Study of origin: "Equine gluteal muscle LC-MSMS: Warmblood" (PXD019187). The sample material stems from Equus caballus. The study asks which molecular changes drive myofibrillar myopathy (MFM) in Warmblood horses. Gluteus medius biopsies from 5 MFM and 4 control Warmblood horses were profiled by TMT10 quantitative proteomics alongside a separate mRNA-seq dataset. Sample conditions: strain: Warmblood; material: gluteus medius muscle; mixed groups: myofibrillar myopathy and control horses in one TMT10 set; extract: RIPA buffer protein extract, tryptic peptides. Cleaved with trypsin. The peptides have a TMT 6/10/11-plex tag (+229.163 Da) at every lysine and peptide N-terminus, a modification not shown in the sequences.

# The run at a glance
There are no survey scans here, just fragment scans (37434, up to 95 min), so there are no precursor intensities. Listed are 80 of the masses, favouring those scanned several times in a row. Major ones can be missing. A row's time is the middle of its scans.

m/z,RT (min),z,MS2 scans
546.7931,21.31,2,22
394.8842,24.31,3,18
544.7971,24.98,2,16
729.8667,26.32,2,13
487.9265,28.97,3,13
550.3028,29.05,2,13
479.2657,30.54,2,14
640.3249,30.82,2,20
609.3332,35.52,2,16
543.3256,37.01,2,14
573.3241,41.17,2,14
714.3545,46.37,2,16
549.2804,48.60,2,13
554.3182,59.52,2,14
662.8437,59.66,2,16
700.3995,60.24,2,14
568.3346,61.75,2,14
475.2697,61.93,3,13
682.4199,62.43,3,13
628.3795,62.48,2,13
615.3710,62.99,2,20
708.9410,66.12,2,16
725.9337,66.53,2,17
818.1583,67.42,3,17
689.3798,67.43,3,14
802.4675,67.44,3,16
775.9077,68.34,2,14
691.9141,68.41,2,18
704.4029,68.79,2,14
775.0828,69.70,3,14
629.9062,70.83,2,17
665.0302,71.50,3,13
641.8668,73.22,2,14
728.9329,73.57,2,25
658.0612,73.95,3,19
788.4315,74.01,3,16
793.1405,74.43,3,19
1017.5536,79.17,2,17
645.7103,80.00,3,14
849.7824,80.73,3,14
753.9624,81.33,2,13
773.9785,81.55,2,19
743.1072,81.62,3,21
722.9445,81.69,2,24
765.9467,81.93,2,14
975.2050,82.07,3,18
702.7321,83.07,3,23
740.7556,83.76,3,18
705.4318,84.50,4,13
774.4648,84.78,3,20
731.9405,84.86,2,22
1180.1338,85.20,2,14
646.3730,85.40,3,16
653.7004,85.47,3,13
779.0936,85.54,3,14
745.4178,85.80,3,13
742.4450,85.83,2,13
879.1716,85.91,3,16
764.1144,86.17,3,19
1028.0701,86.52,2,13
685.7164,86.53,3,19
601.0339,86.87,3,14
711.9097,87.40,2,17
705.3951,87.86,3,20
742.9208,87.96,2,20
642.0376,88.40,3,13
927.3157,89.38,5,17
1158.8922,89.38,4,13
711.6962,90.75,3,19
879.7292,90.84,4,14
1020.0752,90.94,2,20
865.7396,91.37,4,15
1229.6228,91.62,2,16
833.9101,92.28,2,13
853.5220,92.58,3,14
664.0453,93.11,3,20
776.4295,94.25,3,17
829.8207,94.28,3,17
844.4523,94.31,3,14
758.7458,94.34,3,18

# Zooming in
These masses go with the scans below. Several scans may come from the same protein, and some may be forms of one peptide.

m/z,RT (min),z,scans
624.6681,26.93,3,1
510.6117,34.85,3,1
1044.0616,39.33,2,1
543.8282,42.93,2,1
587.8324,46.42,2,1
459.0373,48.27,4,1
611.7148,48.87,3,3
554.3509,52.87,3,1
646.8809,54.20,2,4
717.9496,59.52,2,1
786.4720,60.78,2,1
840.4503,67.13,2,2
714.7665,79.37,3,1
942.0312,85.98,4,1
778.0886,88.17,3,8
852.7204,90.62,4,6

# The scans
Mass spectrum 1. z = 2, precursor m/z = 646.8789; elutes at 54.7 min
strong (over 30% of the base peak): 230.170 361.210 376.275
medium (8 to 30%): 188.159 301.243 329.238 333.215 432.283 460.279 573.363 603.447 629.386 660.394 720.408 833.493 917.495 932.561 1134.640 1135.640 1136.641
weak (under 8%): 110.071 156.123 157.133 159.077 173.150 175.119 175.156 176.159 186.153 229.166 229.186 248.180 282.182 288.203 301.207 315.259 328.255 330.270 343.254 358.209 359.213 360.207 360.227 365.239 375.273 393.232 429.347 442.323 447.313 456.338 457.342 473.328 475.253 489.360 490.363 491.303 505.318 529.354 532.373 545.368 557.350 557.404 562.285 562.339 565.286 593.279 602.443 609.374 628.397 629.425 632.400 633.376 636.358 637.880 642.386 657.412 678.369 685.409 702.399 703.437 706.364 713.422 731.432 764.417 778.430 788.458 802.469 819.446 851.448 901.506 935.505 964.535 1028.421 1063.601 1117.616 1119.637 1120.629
Call: MVLSAADK
Estimated probability: 99%
Runners-up: -
Fragment matches: 230.170 -> tag ion | 376.275 -> y1 | 361.210 -> b1 | 460.279 -> b2 | 720.408 -> y5 | 573.363 -> b3 | 333.215 -> a1 | 833.493 -> y6 | 660.394 -> b4 | 917.495 -> b7 | 932.561 -> y7 | 432.283 -> a2 | 562.339 -> y3 | 633.376 -> y4 | 731.432 -> b5 | 491.303 -> y2 | 802.469 -> b6 | 642.386 -> b4-H2O | 545.368 -> a3 | 637.880 -> precursor-H2O^2 | 703.437 -> a5 | 713.422 -> b5-H2O | 702.399 -> y5-H2O | 632.400 -> a4

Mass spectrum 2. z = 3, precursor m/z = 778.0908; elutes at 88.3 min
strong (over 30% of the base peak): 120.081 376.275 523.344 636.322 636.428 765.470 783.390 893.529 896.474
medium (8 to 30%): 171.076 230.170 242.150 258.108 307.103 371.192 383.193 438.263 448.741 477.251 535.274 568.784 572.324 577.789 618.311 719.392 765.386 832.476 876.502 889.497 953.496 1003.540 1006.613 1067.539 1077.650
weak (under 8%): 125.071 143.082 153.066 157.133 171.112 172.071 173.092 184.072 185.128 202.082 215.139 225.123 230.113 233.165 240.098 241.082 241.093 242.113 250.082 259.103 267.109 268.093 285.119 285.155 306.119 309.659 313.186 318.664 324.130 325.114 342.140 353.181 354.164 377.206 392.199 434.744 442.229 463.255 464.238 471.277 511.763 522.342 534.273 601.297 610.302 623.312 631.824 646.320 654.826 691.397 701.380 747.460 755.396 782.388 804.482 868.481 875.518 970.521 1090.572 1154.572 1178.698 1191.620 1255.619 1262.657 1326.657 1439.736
Call: M[+15.9949]SATFIGNSTAIQELFK
Estimated probability: 80%
Runners-up: M[+15.9949]ASTFIGNSTAIQELFK, probability 5%
More than one sequence is compatible with the scan.
Fragment matches under the best match: 523.344 -> y2 | 783.390 -> b5 | 376.275 -> y1 | 636.428 -> y3 | 896.474 -> b6 | 765.470 -> y4 | 893.529 -> y5 | 636.322 -> b4 | 120.081 -> imm(F) | 230.170 -> tag ion | 953.496 -> b7 | 719.392 -> b5-CH4SO | 876.502 -> y5-NH3 | 1006.613 -> y6 | 258.108 -> QE internal | 832.476 -> b6-CH4SO | 535.274 -> b3 | 1067.539 -> b8 | 242.150 -> IQ internal | 371.192 -> IQE internal | 572.324 -> b4-CH4SO | 438.263 -> y5-H2O^2 | 618.311 -> b4-H2O | 889.497 -> b7-CH4SO | 1003.540 -> b8-CH4SO | 1077.650 -> y7 | 765.386 -> b5-H2O | 1326.657 -> b11 | 747.460 -> y4-H2O | 875.518 -> y5-H2O | 172.071 -> GN internal | 755.396 -> a5 | 285.155 -> IGN internal | 1262.657 -> b11-CH4SO | 241.093 -> GNS-H2O internal | 230.113 -> QE-CO internal | 240.098 -> QE-H2O internal | 157.133 -> AI-CO internal | 259.103 -> GNS internal | 868.481 -> a6 | 202.082 -> NS internal | 377.206 -> b1 | 1191.620 -> b10-CH4SO | 471.277 -> b3-CH4SO | 1255.619 -> b10 | 173.092 -> AT internal | 1154.572 -> b9 | 313.186 -> AIQ internal | 185.128 -> AI internal | 184.072 -> NS-H2O internal | 1178.698 -> y8 | 1090.572 -> b9-CH4SO | 442.229 -> AIQE internal | 353.181 -> IQE-H2O internal | 171.112 -> IG internal | 464.238 -> b2 | 1439.736 -> b12

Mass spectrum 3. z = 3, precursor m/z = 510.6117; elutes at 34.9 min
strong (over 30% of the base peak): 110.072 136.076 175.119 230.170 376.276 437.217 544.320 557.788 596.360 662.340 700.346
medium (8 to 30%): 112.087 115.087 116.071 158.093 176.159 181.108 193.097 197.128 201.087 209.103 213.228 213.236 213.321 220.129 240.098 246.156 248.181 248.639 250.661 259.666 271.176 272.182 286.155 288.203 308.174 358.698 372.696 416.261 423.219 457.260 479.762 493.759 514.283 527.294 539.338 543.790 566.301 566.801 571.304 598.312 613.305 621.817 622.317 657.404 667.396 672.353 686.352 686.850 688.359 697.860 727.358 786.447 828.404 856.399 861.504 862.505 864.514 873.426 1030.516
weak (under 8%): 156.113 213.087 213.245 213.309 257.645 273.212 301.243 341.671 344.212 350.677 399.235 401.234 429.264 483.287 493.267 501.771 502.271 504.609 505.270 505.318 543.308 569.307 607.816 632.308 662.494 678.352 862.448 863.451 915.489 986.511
Call: NRDEEIQQLR
Estimated probability: 99%
Runners-up: -
Fragment matches: 175.119 -> y1 | 230.170 -> tag ion | 557.788 -> b7^2 | 544.320 -> y4 | 437.217 -> b5^2 | 308.174 -> b3^2 | 657.404 -> y5 | 598.312 -> b3-NH3 | 288.203 -> y2 | 493.759 -> b6^2 | 786.447 -> y6 | 727.358 -> b4-NH3 | 856.399 -> b5-NH3 | 416.261 -> y3 | 158.093 -> y1-NH3 | 527.294 -> y4-NH3 | 622.317 -> b8^2 iso1 | 621.817 -> b8^2 | 112.087 -> imm(R-NH3) | 372.696 -> b4^2 | 1030.516 -> y8 | 250.661 -> b2^2 | 613.305 -> b8-NH3^2 | 873.426 -> b5 | 271.176 -> y2-NH3 | 344.212 -> b1 | 986.511 -> b6 | 483.287 -> b2-NH3 | 504.609 -> precursor-H2O^3 | 915.489 -> y7 | 399.235 -> y3-NH3

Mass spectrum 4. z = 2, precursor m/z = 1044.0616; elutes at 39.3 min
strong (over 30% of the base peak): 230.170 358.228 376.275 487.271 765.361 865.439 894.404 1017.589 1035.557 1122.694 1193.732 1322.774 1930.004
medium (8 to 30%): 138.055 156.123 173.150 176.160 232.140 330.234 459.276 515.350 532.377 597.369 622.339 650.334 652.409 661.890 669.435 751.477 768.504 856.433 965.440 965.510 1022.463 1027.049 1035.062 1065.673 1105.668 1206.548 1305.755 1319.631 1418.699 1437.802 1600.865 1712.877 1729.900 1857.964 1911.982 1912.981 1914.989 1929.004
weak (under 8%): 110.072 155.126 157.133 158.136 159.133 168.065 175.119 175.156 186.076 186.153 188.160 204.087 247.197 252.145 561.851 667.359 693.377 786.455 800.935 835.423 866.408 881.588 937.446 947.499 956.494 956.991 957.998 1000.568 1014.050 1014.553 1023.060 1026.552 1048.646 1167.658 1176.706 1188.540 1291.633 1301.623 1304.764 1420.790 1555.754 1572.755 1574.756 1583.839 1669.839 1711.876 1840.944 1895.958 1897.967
Call: QEYDEAGPSIVHRK
Estimated probability: 99%
Runners-up: -
Fragment matches: 230.170 -> tag ion | 765.361 -> b4 | 1035.557 -> precursor-NH3^2 | 487.271 -> b2 | 1322.774 -> y10 | 358.228 -> b1 | 894.404 -> b5 | 376.275 -> y1 | 1193.732 -> y9 | 1122.694 -> y8 | 330.234 -> a1 | 1600.865 -> y12 | 1729.900 -> y13 | 661.890 -> y10^2 | 965.440 -> b6 | 1065.673 -> y7 | 650.334 -> b3 | 1022.463 -> b7 | 459.276 -> a2 | 1035.062 -> precursor-H2O^2 | 669.435 -> y3 | 1437.802 -> y11 | 652.409 -> y3-NH3 | 768.504 -> y4 | 532.377 -> y2 | 1305.755 -> y10-NH3 | 1712.877 -> y13-NH3 | 1418.699 -> b11 | 856.433 -> b13^2 | 515.350 -> y2-NH3 | 751.477 -> y4-NH3 | 597.369 -> y9^2 | 1206.548 -> b9 | 622.339 -> a3 | 1105.668 -> y8-NH3 | 1319.631 -> b10 | 800.935 -> y12^2 | 1176.706 -> y9-NH3 | 1048.646 -> y7-NH3 | 1304.764 -> y10-H2O | 1555.754 -> b12 | 866.408 -> a5 | 881.588 -> y5 | 937.446 -> a6 | 1301.623 -> b10-H2O | 110.072 -> imm(H) | 561.851 -> y8^2 | 1583.839 -> y12-NH3 | 1188.540 -> b9-H2O | 1291.633 -> a10

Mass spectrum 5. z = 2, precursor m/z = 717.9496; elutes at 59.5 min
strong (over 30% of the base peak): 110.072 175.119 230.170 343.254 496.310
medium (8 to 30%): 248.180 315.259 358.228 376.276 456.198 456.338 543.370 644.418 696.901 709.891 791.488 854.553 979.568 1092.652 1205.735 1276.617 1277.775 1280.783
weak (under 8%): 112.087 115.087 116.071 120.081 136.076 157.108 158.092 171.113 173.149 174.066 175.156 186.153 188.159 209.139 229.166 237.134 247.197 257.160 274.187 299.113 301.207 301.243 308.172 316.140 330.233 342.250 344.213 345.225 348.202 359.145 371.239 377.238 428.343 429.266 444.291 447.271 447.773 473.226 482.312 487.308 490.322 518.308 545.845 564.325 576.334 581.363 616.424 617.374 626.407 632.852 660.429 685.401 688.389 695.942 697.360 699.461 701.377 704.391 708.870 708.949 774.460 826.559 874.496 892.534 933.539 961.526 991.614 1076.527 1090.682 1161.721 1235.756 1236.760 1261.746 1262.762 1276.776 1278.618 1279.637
Call: LLSTPLHVAVR
Estimated probability: 99%
Runners-up: -
Fragment matches: 230.170 -> tag ion | 110.072 -> imm(H) | 175.119 -> y1 | 343.254 -> b1 | 496.310 -> b7^2 | 1092.652 -> y10 | 854.553 -> b6 | 979.568 -> y9 | 315.259 -> a1 | 791.488 -> y7 | 456.338 -> b2 | 644.418 -> b4 | 543.370 -> b3 | 158.092 -> y1-NH3 | 545.845 -> b8^2 | 991.614 -> b7 | 112.087 -> imm(R-NH3) | 345.225 -> y3 | 237.134 -> HV internal | 444.291 -> y4 | 826.559 -> a6 | 447.271 -> PLHV internal | 892.534 -> y8 | 616.424 -> a4 | 1161.721 -> b9 | 626.407 -> b4-H2O | 428.343 -> a2 | 257.160 -> y2-NH3 | 708.949 -> precursor-H2O^2 | 518.308 -> PLHVA internal | 171.113 -> VA internal | 487.308 -> b7-H2O^2 | 157.108 -> y1-H2O | 274.187 -> y2 | 564.325 -> y5-NH3 | 1090.682 -> b8 | 308.172 -> HVA internal | 774.460 -> y7-NH3 | 209.139 -> HV-CO internal | 617.374 -> PLHVAV internal | 348.202 -> PLH internal

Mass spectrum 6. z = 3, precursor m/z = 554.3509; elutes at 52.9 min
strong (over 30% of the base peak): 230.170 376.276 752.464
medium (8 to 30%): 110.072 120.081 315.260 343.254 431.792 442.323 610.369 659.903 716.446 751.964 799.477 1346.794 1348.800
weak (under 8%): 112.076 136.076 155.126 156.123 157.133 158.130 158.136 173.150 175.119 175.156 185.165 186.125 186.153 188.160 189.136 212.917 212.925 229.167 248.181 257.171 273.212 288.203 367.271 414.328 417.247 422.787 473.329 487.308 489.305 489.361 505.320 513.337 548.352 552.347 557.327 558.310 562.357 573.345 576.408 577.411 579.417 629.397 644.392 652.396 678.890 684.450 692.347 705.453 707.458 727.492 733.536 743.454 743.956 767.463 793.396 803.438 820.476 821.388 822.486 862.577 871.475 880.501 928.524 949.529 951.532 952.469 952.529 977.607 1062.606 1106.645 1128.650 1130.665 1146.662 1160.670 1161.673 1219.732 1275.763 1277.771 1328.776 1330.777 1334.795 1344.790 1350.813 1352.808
Call: LVLEDEKK
Estimated probability: 99%
Runners-up: -
Fragment matches: 230.170 -> tag ion | 376.276 -> y1 | 343.254 -> b1 | 431.792 -> y3^2 | 799.477 -> b5 | 659.903 -> y7^2 | 442.323 -> b2 | 315.260 -> a1 | 610.369 -> y6^2 | 489.305 -> y4^2 | 367.271 -> y2^2 | 684.450 -> b4 | 414.328 -> a2 | 928.524 -> b6 | 1106.645 -> y5 | 862.577 -> y3 | 977.607 -> y4 | 422.787 -> y3-H2O^2 | 548.352 -> precursor-H2O^3 | 733.536 -> y2 | 1219.732 -> y6

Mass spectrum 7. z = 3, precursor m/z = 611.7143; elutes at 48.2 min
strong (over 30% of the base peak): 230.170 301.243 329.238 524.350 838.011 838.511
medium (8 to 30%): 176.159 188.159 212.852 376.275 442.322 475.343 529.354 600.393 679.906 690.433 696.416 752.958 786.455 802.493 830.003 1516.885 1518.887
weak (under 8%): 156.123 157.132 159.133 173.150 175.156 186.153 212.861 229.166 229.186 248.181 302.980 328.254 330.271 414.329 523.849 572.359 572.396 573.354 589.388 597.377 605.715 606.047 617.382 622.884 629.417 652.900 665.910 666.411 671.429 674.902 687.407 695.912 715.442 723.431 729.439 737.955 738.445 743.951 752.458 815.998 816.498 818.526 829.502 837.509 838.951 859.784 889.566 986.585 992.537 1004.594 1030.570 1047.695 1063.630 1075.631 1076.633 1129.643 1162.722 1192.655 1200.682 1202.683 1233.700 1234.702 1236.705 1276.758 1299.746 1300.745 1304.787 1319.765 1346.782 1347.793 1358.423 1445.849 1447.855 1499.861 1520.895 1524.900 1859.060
Call: VLSAADKTNVK
Estimated probability: 99%
Runners-up: -
Fragment matches: 230.170 -> tag ion | 329.238 -> b1 | 524.350 -> y5^2 | 301.243 -> a1 | 376.275 -> y1 | 786.455 -> b6 | 752.958 -> y10^2 | 442.322 -> b2 | 690.433 -> y4 | 696.416 -> y9^2 | 529.354 -> b3 | 679.906 -> b9^2 | 600.393 -> b4 | 475.343 -> y2 | 589.388 -> y3 | 671.429 -> b5 | 729.439 -> b10^2 | 617.382 -> y7^2 | 652.900 -> y8^2 | 606.047 -> precursor-NH3^3 | 622.884 -> b8^2 | 572.359 -> b7^2 | 605.715 -> precursor-H2O^3 | 1047.695 -> y5 | 573.354 -> y6-NH3^2 | 743.951 -> y10-H2O^2 | 414.329 -> a2 | 572.396 -> a4 | 1162.722 -> y6 | 1304.787 -> y8 | 687.407 -> y9-H2O^2

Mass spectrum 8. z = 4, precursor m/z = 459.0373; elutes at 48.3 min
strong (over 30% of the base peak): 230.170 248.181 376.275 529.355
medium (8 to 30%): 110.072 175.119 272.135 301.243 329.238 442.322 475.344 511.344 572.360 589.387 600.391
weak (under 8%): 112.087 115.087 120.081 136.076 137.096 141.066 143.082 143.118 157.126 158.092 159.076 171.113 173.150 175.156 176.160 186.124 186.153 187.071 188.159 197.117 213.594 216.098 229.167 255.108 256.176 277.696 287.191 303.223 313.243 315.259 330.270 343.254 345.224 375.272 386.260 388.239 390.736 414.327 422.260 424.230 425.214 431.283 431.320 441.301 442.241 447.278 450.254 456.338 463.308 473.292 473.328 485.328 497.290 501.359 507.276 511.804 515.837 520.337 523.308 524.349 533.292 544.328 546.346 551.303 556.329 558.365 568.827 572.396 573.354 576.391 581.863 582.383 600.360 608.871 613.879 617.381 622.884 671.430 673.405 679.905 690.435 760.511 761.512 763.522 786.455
Same neutral mass as scan 7, in a different charge state and at about the same time. Recurring here: that scan's b8^2, b9^2, y1, y2, y3, y4, y5^2 and y7^2.
Call: VLSAADKTNVK
Estimated probability: 99%
Runners-up: -
Fragment matches: 230.170 -> tag ion | 376.275 -> y1 | 529.355 -> b3 | 600.391 -> b4 | 511.344 -> b3-H2O | 329.238 -> b1 | 475.344 -> y2 | 442.322 -> b2 | 572.360 -> b7^2 | 589.387 -> y3 | 301.243 -> a1 | 473.292 -> DK internal | 573.354 -> y6-NH3^2 | 524.349 -> y5^2 | 786.455 -> b6 | 582.383 -> b4-H2O | 581.863 -> y6^2 | 617.381 -> y7^2 | 515.837 -> y5-NH3^2 | 608.871 -> y7-NH3^2 | 671.430 -> b5 | 572.396 -> a4 | 544.328 -> ADK internal | 501.359 -> a3 | 690.435 -> y4 | 187.071 -> AD internal | 613.879 -> b8-H2O^2 | 679.905 -> b9^2 | 622.884 -> b8^2 | 159.076 -> SA internal | 216.098 -> TN internal | 115.087 -> AA-CO internal | 141.066 -> SA-H2O internal | 414.327 -> a2 | 673.405 -> y4-NH3 | 143.082 -> AA internal

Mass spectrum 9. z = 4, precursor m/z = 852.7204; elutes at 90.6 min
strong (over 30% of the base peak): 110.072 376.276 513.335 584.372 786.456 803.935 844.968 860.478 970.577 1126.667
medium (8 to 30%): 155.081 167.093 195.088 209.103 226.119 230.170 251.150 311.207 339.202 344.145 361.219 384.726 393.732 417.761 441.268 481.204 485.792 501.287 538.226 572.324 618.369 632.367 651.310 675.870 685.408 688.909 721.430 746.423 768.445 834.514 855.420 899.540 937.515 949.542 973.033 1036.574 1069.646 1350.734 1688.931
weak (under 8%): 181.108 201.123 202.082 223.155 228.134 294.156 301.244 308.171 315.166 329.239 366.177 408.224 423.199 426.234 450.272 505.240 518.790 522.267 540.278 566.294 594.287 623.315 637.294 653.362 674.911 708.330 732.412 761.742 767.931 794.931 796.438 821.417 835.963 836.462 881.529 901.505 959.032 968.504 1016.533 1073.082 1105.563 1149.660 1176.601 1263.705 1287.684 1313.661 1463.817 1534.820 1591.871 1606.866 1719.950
Call: VGDALTLAVGHLDDLPGALSNLSDLHAHK
Estimated probability: 99%
Runners-up: -
Fragment matches: 110.072 -> imm(H) | 513.335 -> y2 | 584.372 -> y3 | 803.935 -> b14^2 | 844.968 -> y14^2 | 376.276 -> y1 | 970.577 -> b8 | 1126.667 -> b10 | 786.456 -> b6 | 860.478 -> b15^2 | 721.430 -> y4 | 1069.646 -> b9 | 230.170 -> tag ion | 899.540 -> b7 | 501.287 -> b3 | 632.367 -> b11^2 | 768.445 -> b6-H2O | 685.408 -> b5 | 1036.574 -> y7 | 226.119 -> PGA internal | 834.514 -> y5 | 167.093 -> GH-CO internal | 361.219 -> y4^2 | 195.088 -> GH internal | 1350.734 -> y10 | 746.423 -> b13^2 | 973.033 -> b18^2 | 572.324 -> b4 | 417.761 -> y5^2 | 481.204 -> HLDD internal | 344.145 -> LDD internal | 949.542 -> y6 | 251.150 -> HL internal | 688.909 -> b12^2 | 1688.931 -> y14 | 209.103 -> HA internal | 339.202 -> LPGA internal | 937.515 -> b17^2 | 675.870 -> y10^2 | 155.081 -> PG internal | 1149.660 -> y8 | 836.462 -> y14-NH3^2 | 881.529 -> b7-H2O | 901.505 -> y15^2 | 329.239 -> b1 | 223.155 -> HL-CO internal | 732.412 -> y11^2 | 796.438 -> y13^2 | 835.963 -> y14-H2O^2 | 423.199 -> GHLD internal | 308.171 -> GHL internal | 1016.533 -> y17^2 | 540.278 -> PGALSN internal | 1073.082 -> b20^2 | 794.931 -> b14-H2O^2 | 959.032 -> y16^2 | 1719.950 -> b15 | 294.156 -> VGH internal | 1463.817 -> y11 | 767.931 -> y12^2 | 518.790 -> y7^2 | 1606.866 -> b14 | 426.234 -> PGALS internal | 301.244 -> a1 | 366.177 -> HLD internal | 315.166 -> LSN internal | 228.134 -> NL internal | 202.082 -> SN internal | 1287.684 -> b24^2 | 1591.871 -> y13 | 181.108 -> HA-CO internal | 201.123 -> LS internal

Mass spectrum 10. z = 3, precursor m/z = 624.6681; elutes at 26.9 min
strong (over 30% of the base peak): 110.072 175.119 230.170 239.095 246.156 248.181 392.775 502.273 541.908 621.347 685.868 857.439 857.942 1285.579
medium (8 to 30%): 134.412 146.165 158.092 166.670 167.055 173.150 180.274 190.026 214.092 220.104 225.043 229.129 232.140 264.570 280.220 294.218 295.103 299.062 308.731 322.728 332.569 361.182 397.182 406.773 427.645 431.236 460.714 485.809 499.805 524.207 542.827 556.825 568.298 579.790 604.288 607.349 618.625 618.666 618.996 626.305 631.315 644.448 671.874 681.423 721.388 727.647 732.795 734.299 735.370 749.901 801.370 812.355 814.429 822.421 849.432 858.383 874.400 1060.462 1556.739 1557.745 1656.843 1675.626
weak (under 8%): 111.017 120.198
Call: KGPAGENEEAGQAR
Estimated probability: 99%
Runners-up: -
Fragment matches: 230.170 -> tag ion | 175.119 -> y1 | 685.868 -> b9^2 | 246.156 -> y2 | 621.347 -> b8^2 | 1285.579 -> y13 | 502.273 -> y5 | 499.805 -> b6^2 | 721.388 -> b10^2 | 618.996 -> precursor-NH3^3 | 322.728 -> b2^2 | 874.400 -> y8 | 556.825 -> b7^2 | 631.315 -> y6 | 158.092 -> y1-NH3 | 406.773 -> b4^2 | 618.666 -> precursor-H2O^3 | 431.236 -> y4 | 749.901 -> b11^2 | 1060.462 -> y10 | 644.448 -> b2 | 294.218 -> b1^2 | 229.129 -> y2-NH3

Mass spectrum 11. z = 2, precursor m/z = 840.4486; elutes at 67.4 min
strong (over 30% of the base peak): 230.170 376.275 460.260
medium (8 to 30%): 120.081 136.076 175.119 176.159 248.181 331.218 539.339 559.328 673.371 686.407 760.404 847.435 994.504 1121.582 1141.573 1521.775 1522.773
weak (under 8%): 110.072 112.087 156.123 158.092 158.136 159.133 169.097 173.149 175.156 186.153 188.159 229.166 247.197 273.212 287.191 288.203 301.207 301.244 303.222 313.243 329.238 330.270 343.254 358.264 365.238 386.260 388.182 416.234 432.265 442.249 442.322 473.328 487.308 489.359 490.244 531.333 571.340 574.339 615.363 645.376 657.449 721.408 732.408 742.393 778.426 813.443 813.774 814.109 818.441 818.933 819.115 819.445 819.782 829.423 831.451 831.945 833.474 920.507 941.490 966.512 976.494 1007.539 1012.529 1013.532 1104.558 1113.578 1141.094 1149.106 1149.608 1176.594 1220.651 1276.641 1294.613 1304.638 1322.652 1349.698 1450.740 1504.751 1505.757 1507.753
Call: TEVNSSFFYK
Estimated probability: 99%
Runners-up: -
Fragment matches: 230.170 -> tag ion | 376.275 -> y1 | 460.260 -> b2 | 539.339 -> y2 | 331.218 -> b1 | 686.407 -> y3 | 559.328 -> b3 | 673.371 -> b4 | 847.435 -> b6 | 136.076 -> imm(Y) | 994.504 -> b7 | 1141.573 -> b8 | 120.081 -> imm(F) | 1121.582 -> y7 | 760.404 -> b5 | 1007.539 -> y6 | 819.445 -> a6 | 303.222 -> a1 | 432.265 -> a2 | 831.945 -> precursor-NH3^2 | 833.474 -> y4 | 531.333 -> a3 | 920.507 -> y5 | 1220.651 -> y8 | 829.423 -> b6-H2O | 966.512 -> a7 | 976.494 -> b7-H2O | 831.451 -> precursor-H2O^2 | 732.408 -> a5 | 1304.638 -> b9 | 1349.698 -> y9 | 1113.578 -> a8 | 442.249 -> b2-H2O | 1276.641 -> a9 | 358.264 -> y1-H2O | 1104.558 -> y7-NH3 | 742.393 -> b5-H2O | 645.376 -> a4 | 388.182 -> VNSS internal

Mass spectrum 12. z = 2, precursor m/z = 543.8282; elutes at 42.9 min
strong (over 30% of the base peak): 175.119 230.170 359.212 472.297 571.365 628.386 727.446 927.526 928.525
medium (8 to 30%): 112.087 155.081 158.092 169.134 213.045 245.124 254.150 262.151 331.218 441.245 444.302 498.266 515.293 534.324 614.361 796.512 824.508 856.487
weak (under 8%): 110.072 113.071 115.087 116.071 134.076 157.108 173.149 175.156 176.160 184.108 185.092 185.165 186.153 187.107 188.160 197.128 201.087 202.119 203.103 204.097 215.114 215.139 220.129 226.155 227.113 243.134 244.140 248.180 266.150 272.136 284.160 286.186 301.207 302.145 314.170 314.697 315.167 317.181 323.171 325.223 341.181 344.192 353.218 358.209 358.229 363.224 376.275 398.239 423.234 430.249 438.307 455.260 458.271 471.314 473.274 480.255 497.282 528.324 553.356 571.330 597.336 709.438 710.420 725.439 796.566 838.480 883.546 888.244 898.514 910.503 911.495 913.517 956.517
Call: EVGLQRR
Estimated probability: 95%
Runners-up: -
Fragment matches: 628.386 -> b4 | 175.119 -> y1 | 359.212 -> b1 | 230.170 -> tag ion | 515.293 -> b3 | 331.218 -> y2 | 158.092 -> y1-NH3 | 112.087 -> imm(R-NH3) | 458.271 -> b2 | 398.239 -> VGLQ internal | 157.108 -> y1-H2O | 497.282 -> b3-H2O
Probable second peptide in the scan: ELVGPVSR [z=2] - 262.151 -> y2 | 472.297 -> b2 | 571.365 -> b3 | 614.361 -> y6 | 725.439 -> b5 | 727.446 -> y7 | 824.508 -> b6

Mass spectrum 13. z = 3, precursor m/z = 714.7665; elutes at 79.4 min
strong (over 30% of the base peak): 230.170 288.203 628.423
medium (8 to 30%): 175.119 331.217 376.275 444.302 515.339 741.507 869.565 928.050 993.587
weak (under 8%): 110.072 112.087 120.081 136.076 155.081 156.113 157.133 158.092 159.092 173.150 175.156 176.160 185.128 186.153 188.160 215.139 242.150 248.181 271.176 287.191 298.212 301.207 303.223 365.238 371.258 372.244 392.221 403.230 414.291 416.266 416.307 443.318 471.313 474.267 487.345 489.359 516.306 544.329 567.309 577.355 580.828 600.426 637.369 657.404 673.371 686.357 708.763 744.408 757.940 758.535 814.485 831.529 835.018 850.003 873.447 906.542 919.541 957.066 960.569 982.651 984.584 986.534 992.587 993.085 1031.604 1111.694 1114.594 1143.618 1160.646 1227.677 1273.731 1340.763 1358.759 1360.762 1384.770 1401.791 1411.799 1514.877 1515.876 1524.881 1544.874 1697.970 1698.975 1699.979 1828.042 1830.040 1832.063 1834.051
Call: TLAILQIEAEKADLR
Estimated probability: 99%
Runners-up: -
Fragment matches: 288.203 -> y2 | 230.170 -> tag ion | 628.423 -> b4 | 515.339 -> b3 | 175.119 -> y1 | 928.050 -> b13^2 | 331.217 -> b1 | 741.507 -> b5 | 444.302 -> b2 | 869.565 -> b6 | 1160.646 -> y8 | 1273.731 -> y9 | 271.176 -> y2-NH3 | 1031.604 -> y7 | 1401.791 -> y10 | 303.223 -> a1 | 516.306 -> y7^2 | 757.940 -> y11^2 | 158.092 -> y1-NH3 | 1515.876 -> y11 iso1 | 544.329 -> KAD internal | 906.542 -> y14^2 | 242.150 -> LQ internal | 1514.877 -> y11 | 1111.694 -> b8 | 982.651 -> b7 | 112.087 -> imm(R-NH3) | 185.128 -> LA internal | 416.307 -> a2 | 600.426 -> a4 | 487.345 -> a3 | 850.003 -> y13^2 | 708.763 -> precursor-H2O^3 | 831.529 -> y5 | 657.404 -> KADL internal | 157.133 -> LA-CO internal | 298.212 -> LAI internal | 984.584 -> b14^2 | 673.371 -> EKAD internal | 814.485 -> y12^2 | 1384.770 -> y10-NH3 | 1143.618 -> y8-NH3 | 637.369 -> y9^2 | 580.828 -> y8^2 | 835.018 -> b11^2 | 960.569 -> y6 | 474.267 -> y4 | 919.541 -> b13-NH3^2 | 403.230 -> y3 | 416.266 -> y5^2

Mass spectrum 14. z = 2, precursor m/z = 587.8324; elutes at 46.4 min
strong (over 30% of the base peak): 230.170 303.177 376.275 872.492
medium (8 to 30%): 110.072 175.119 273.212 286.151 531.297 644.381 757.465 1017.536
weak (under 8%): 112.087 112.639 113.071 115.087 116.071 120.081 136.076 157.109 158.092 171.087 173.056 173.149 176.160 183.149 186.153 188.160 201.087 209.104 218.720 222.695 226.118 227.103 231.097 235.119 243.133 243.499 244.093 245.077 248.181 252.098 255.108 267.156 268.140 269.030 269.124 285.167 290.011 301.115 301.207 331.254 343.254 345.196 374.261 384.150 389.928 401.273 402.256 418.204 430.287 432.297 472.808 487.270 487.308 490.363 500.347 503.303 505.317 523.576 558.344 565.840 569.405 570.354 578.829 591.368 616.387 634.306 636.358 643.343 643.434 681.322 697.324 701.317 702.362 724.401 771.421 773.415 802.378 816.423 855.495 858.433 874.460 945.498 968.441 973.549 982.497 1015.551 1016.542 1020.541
Call: ATELIDQR
Estimated probability: 99%
Runners-up: -
Fragment matches: 303.177 -> y2 | 230.170 -> tag ion | 872.492 -> b6 | 644.381 -> b4 | 531.297 -> b3 | 175.119 -> y1 | 286.151 -> y2-NH3 | 757.465 -> b5 | 273.212 -> a1 | 301.207 -> b1 | 285.167 -> y2-H2O | 112.087 -> imm(R-NH3) | 874.460 -> y7 | 158.092 -> y1-NH3 | 578.829 -> precursor-H2O^2 | 244.093 -> DQ internal | 616.387 -> a4 | 503.303 -> a3 | 374.261 -> a2 | 231.097 -> TE internal | 402.256 -> b2 | 157.109 -> y1-H2O | 773.415 -> y6 | 418.204 -> y3 | 243.133 -> EL internal

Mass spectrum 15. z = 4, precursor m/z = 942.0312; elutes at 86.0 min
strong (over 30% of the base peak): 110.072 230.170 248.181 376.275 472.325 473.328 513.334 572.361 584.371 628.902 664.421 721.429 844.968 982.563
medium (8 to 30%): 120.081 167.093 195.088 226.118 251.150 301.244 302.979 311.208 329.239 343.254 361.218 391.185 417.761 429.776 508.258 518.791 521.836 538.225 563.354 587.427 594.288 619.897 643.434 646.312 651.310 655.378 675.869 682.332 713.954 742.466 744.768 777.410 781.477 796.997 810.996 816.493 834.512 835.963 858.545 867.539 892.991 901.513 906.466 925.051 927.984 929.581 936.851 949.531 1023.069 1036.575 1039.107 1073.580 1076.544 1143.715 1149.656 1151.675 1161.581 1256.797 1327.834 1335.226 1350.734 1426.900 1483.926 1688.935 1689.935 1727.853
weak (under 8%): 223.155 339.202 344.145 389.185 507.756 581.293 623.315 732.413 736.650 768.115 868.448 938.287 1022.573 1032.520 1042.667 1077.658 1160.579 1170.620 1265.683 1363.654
Compared with scan 9, the neutral mass is about 357.24 Da heavier. Recurring here: that scan's y7^2, y8, y10, y10^2, y11^2, y14, y14^2 and y15^2. Moved by the same mass: scan 9's b3 to 858.545 (b4 here), b4 to 929.581 (b5 here), b5 to 1042.667 (b6 here), b6 to 1143.715 (b7 here), b7 to 1256.797 (b8 here).
Call: KVGDALTLAVGHLDDLPGALSNLSDLHAHK
Estimated probability: 99%
Runners-up: -
Fragment matches: 230.170 -> tag ion | 376.275 -> y1 | 513.334 -> y2 | 110.072 -> imm(H) | 664.421 -> b9^2 | 584.371 -> y3 | 844.968 -> y14^2 | 721.429 -> y4 | 628.902 -> b8^2 | 572.361 -> b7^2 | 982.563 -> b15^2 | 655.378 -> b15^3 | 742.466 -> b11^2 | 1036.575 -> y7 | 1039.107 -> b16^2 | 858.545 -> b4 | 361.218 -> y4^2 | 1689.935 -> y14 iso1 | 429.776 -> b4^2 | 1327.834 -> b9 | 1483.926 -> b11 | 834.512 -> y5 | 1426.900 -> b10 | 1688.935 -> y14 | 925.051 -> b14^2 | 563.354 -> b7-H2O^2 | 1256.797 -> b8 | 417.761 -> y5^2 | 810.996 -> b12^2 | 1143.715 -> b7 | 521.836 -> b6^2 | 713.954 -> b10^2 | 251.150 -> HL internal | 587.427 -> b1 | 675.869 -> y10^2 | 226.118 -> PGA internal | 1350.734 -> y10 | 195.088 -> GH internal | 892.991 -> y15-NH3^2 | 929.581 -> b5 | 835.963 -> y14-H2O^2 | 619.897 -> b8-H2O^2 | 518.791 -> y7^2 | 1149.656 -> y8 | 901.513 -> y15^2 | 867.539 -> b13^2 | 167.093 -> GH-CO internal | 344.145 -> LDD internal | 732.413 -> y11^2 | 223.155 -> HL-CO internal | 339.202 -> LPGA internal | 1042.667 -> b6 | 768.115 -> b19^3

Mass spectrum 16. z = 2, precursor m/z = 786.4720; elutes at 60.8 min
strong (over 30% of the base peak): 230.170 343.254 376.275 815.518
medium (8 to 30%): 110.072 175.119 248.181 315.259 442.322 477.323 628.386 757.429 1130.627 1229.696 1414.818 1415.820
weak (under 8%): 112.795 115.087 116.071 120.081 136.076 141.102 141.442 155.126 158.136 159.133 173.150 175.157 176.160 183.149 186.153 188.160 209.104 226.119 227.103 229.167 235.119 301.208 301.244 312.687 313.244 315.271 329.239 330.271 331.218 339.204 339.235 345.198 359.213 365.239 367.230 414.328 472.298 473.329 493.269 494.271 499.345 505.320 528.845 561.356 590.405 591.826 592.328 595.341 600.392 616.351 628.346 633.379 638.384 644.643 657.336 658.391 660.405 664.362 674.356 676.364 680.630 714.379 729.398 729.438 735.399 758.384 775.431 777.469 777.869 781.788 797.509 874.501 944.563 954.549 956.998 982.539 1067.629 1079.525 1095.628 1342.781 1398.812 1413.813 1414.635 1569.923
Call: LVGEEPQLTK
Estimated probability: 99%
Runners-up: -
Fragment matches: 230.170 -> tag ion | 343.254 -> b1 | 815.518 -> y5 | 376.275 -> y1 | 757.429 -> b5 | 315.259 -> a1 | 442.322 -> b2 | 477.323 -> y2 | 628.386 -> b4 | 1130.627 -> y8 | 1229.696 -> y9 | 982.539 -> b7 | 590.405 -> y3 | 944.563 -> y6 | 499.345 -> b3 | 600.392 -> a4 | 729.438 -> a5 | 414.328 -> a2 | 777.469 -> precursor-H2O^2 | 1067.629 -> a8 | 1095.628 -> b8 | 797.509 -> y5-H2O | 954.549 -> a7 | 339.204 -> PQL internal

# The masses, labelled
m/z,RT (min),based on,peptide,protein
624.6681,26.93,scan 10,KGPAGENEEAGQAR,MYO18A
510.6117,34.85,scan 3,NRDEEIQQLR,MYO18A
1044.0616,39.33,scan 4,QEYDEAGPSIVHRK,a variant or close relative of ACTB
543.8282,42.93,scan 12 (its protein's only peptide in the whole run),EVGLQRR,OTOG (rests on one peptide)
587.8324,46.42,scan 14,ATELIDQR,ANKRD2
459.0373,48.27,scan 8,VLSAADKTNVK,HBA (or a close relative)
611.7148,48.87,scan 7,VLSAADKTNVK,HBA (or a close relative)
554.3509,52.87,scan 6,LVLEDEKK,ANKRD2
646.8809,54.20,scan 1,MVLSAADK,HBA (or a close relative)
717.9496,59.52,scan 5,LLSTPLHVAVR,ANKRD2
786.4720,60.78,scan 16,LVGEEPQLTK,ABCF2
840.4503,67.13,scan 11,TEVNSSFFYK,CCT6A
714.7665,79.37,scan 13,TLAILQIEAEKADLR,NDUFB5
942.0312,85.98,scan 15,KVGDALTLAVGHLDDLPGALSNLSDLHAHK,HBA (or a close relative)
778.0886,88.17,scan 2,M[+15.9949]SATFIGNSTAIQELFK (uncertain),"TUBB4A, if the peptide is right"
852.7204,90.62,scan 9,VGDALTLAVGHLDDLPGALSNLSDLHAHK,HBA (or a close relative)

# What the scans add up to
- Scans 1, 7, 8, 9 and 15: 4 peptides of Hemoglobin subunit alpha (HBA, P01958). These scans cover residues 1-12 and 62-91 of its 142 residues.
- Scans 3 and 10: 2 peptides of Unconventional myosin-XVIIIa (MYO18A, A0A3Q2HTL6). These scans cover residues 1150-1159 and 2283-2296 of its 2324 residues.
- Scans 5, 6 and 14: 3 peptides of Ankyrin repeat domain-containing protein 2 (ANKRD2, F6Y1S2). These scans cover residues 41-48, 96-103 and 271-281 of its 385 residues.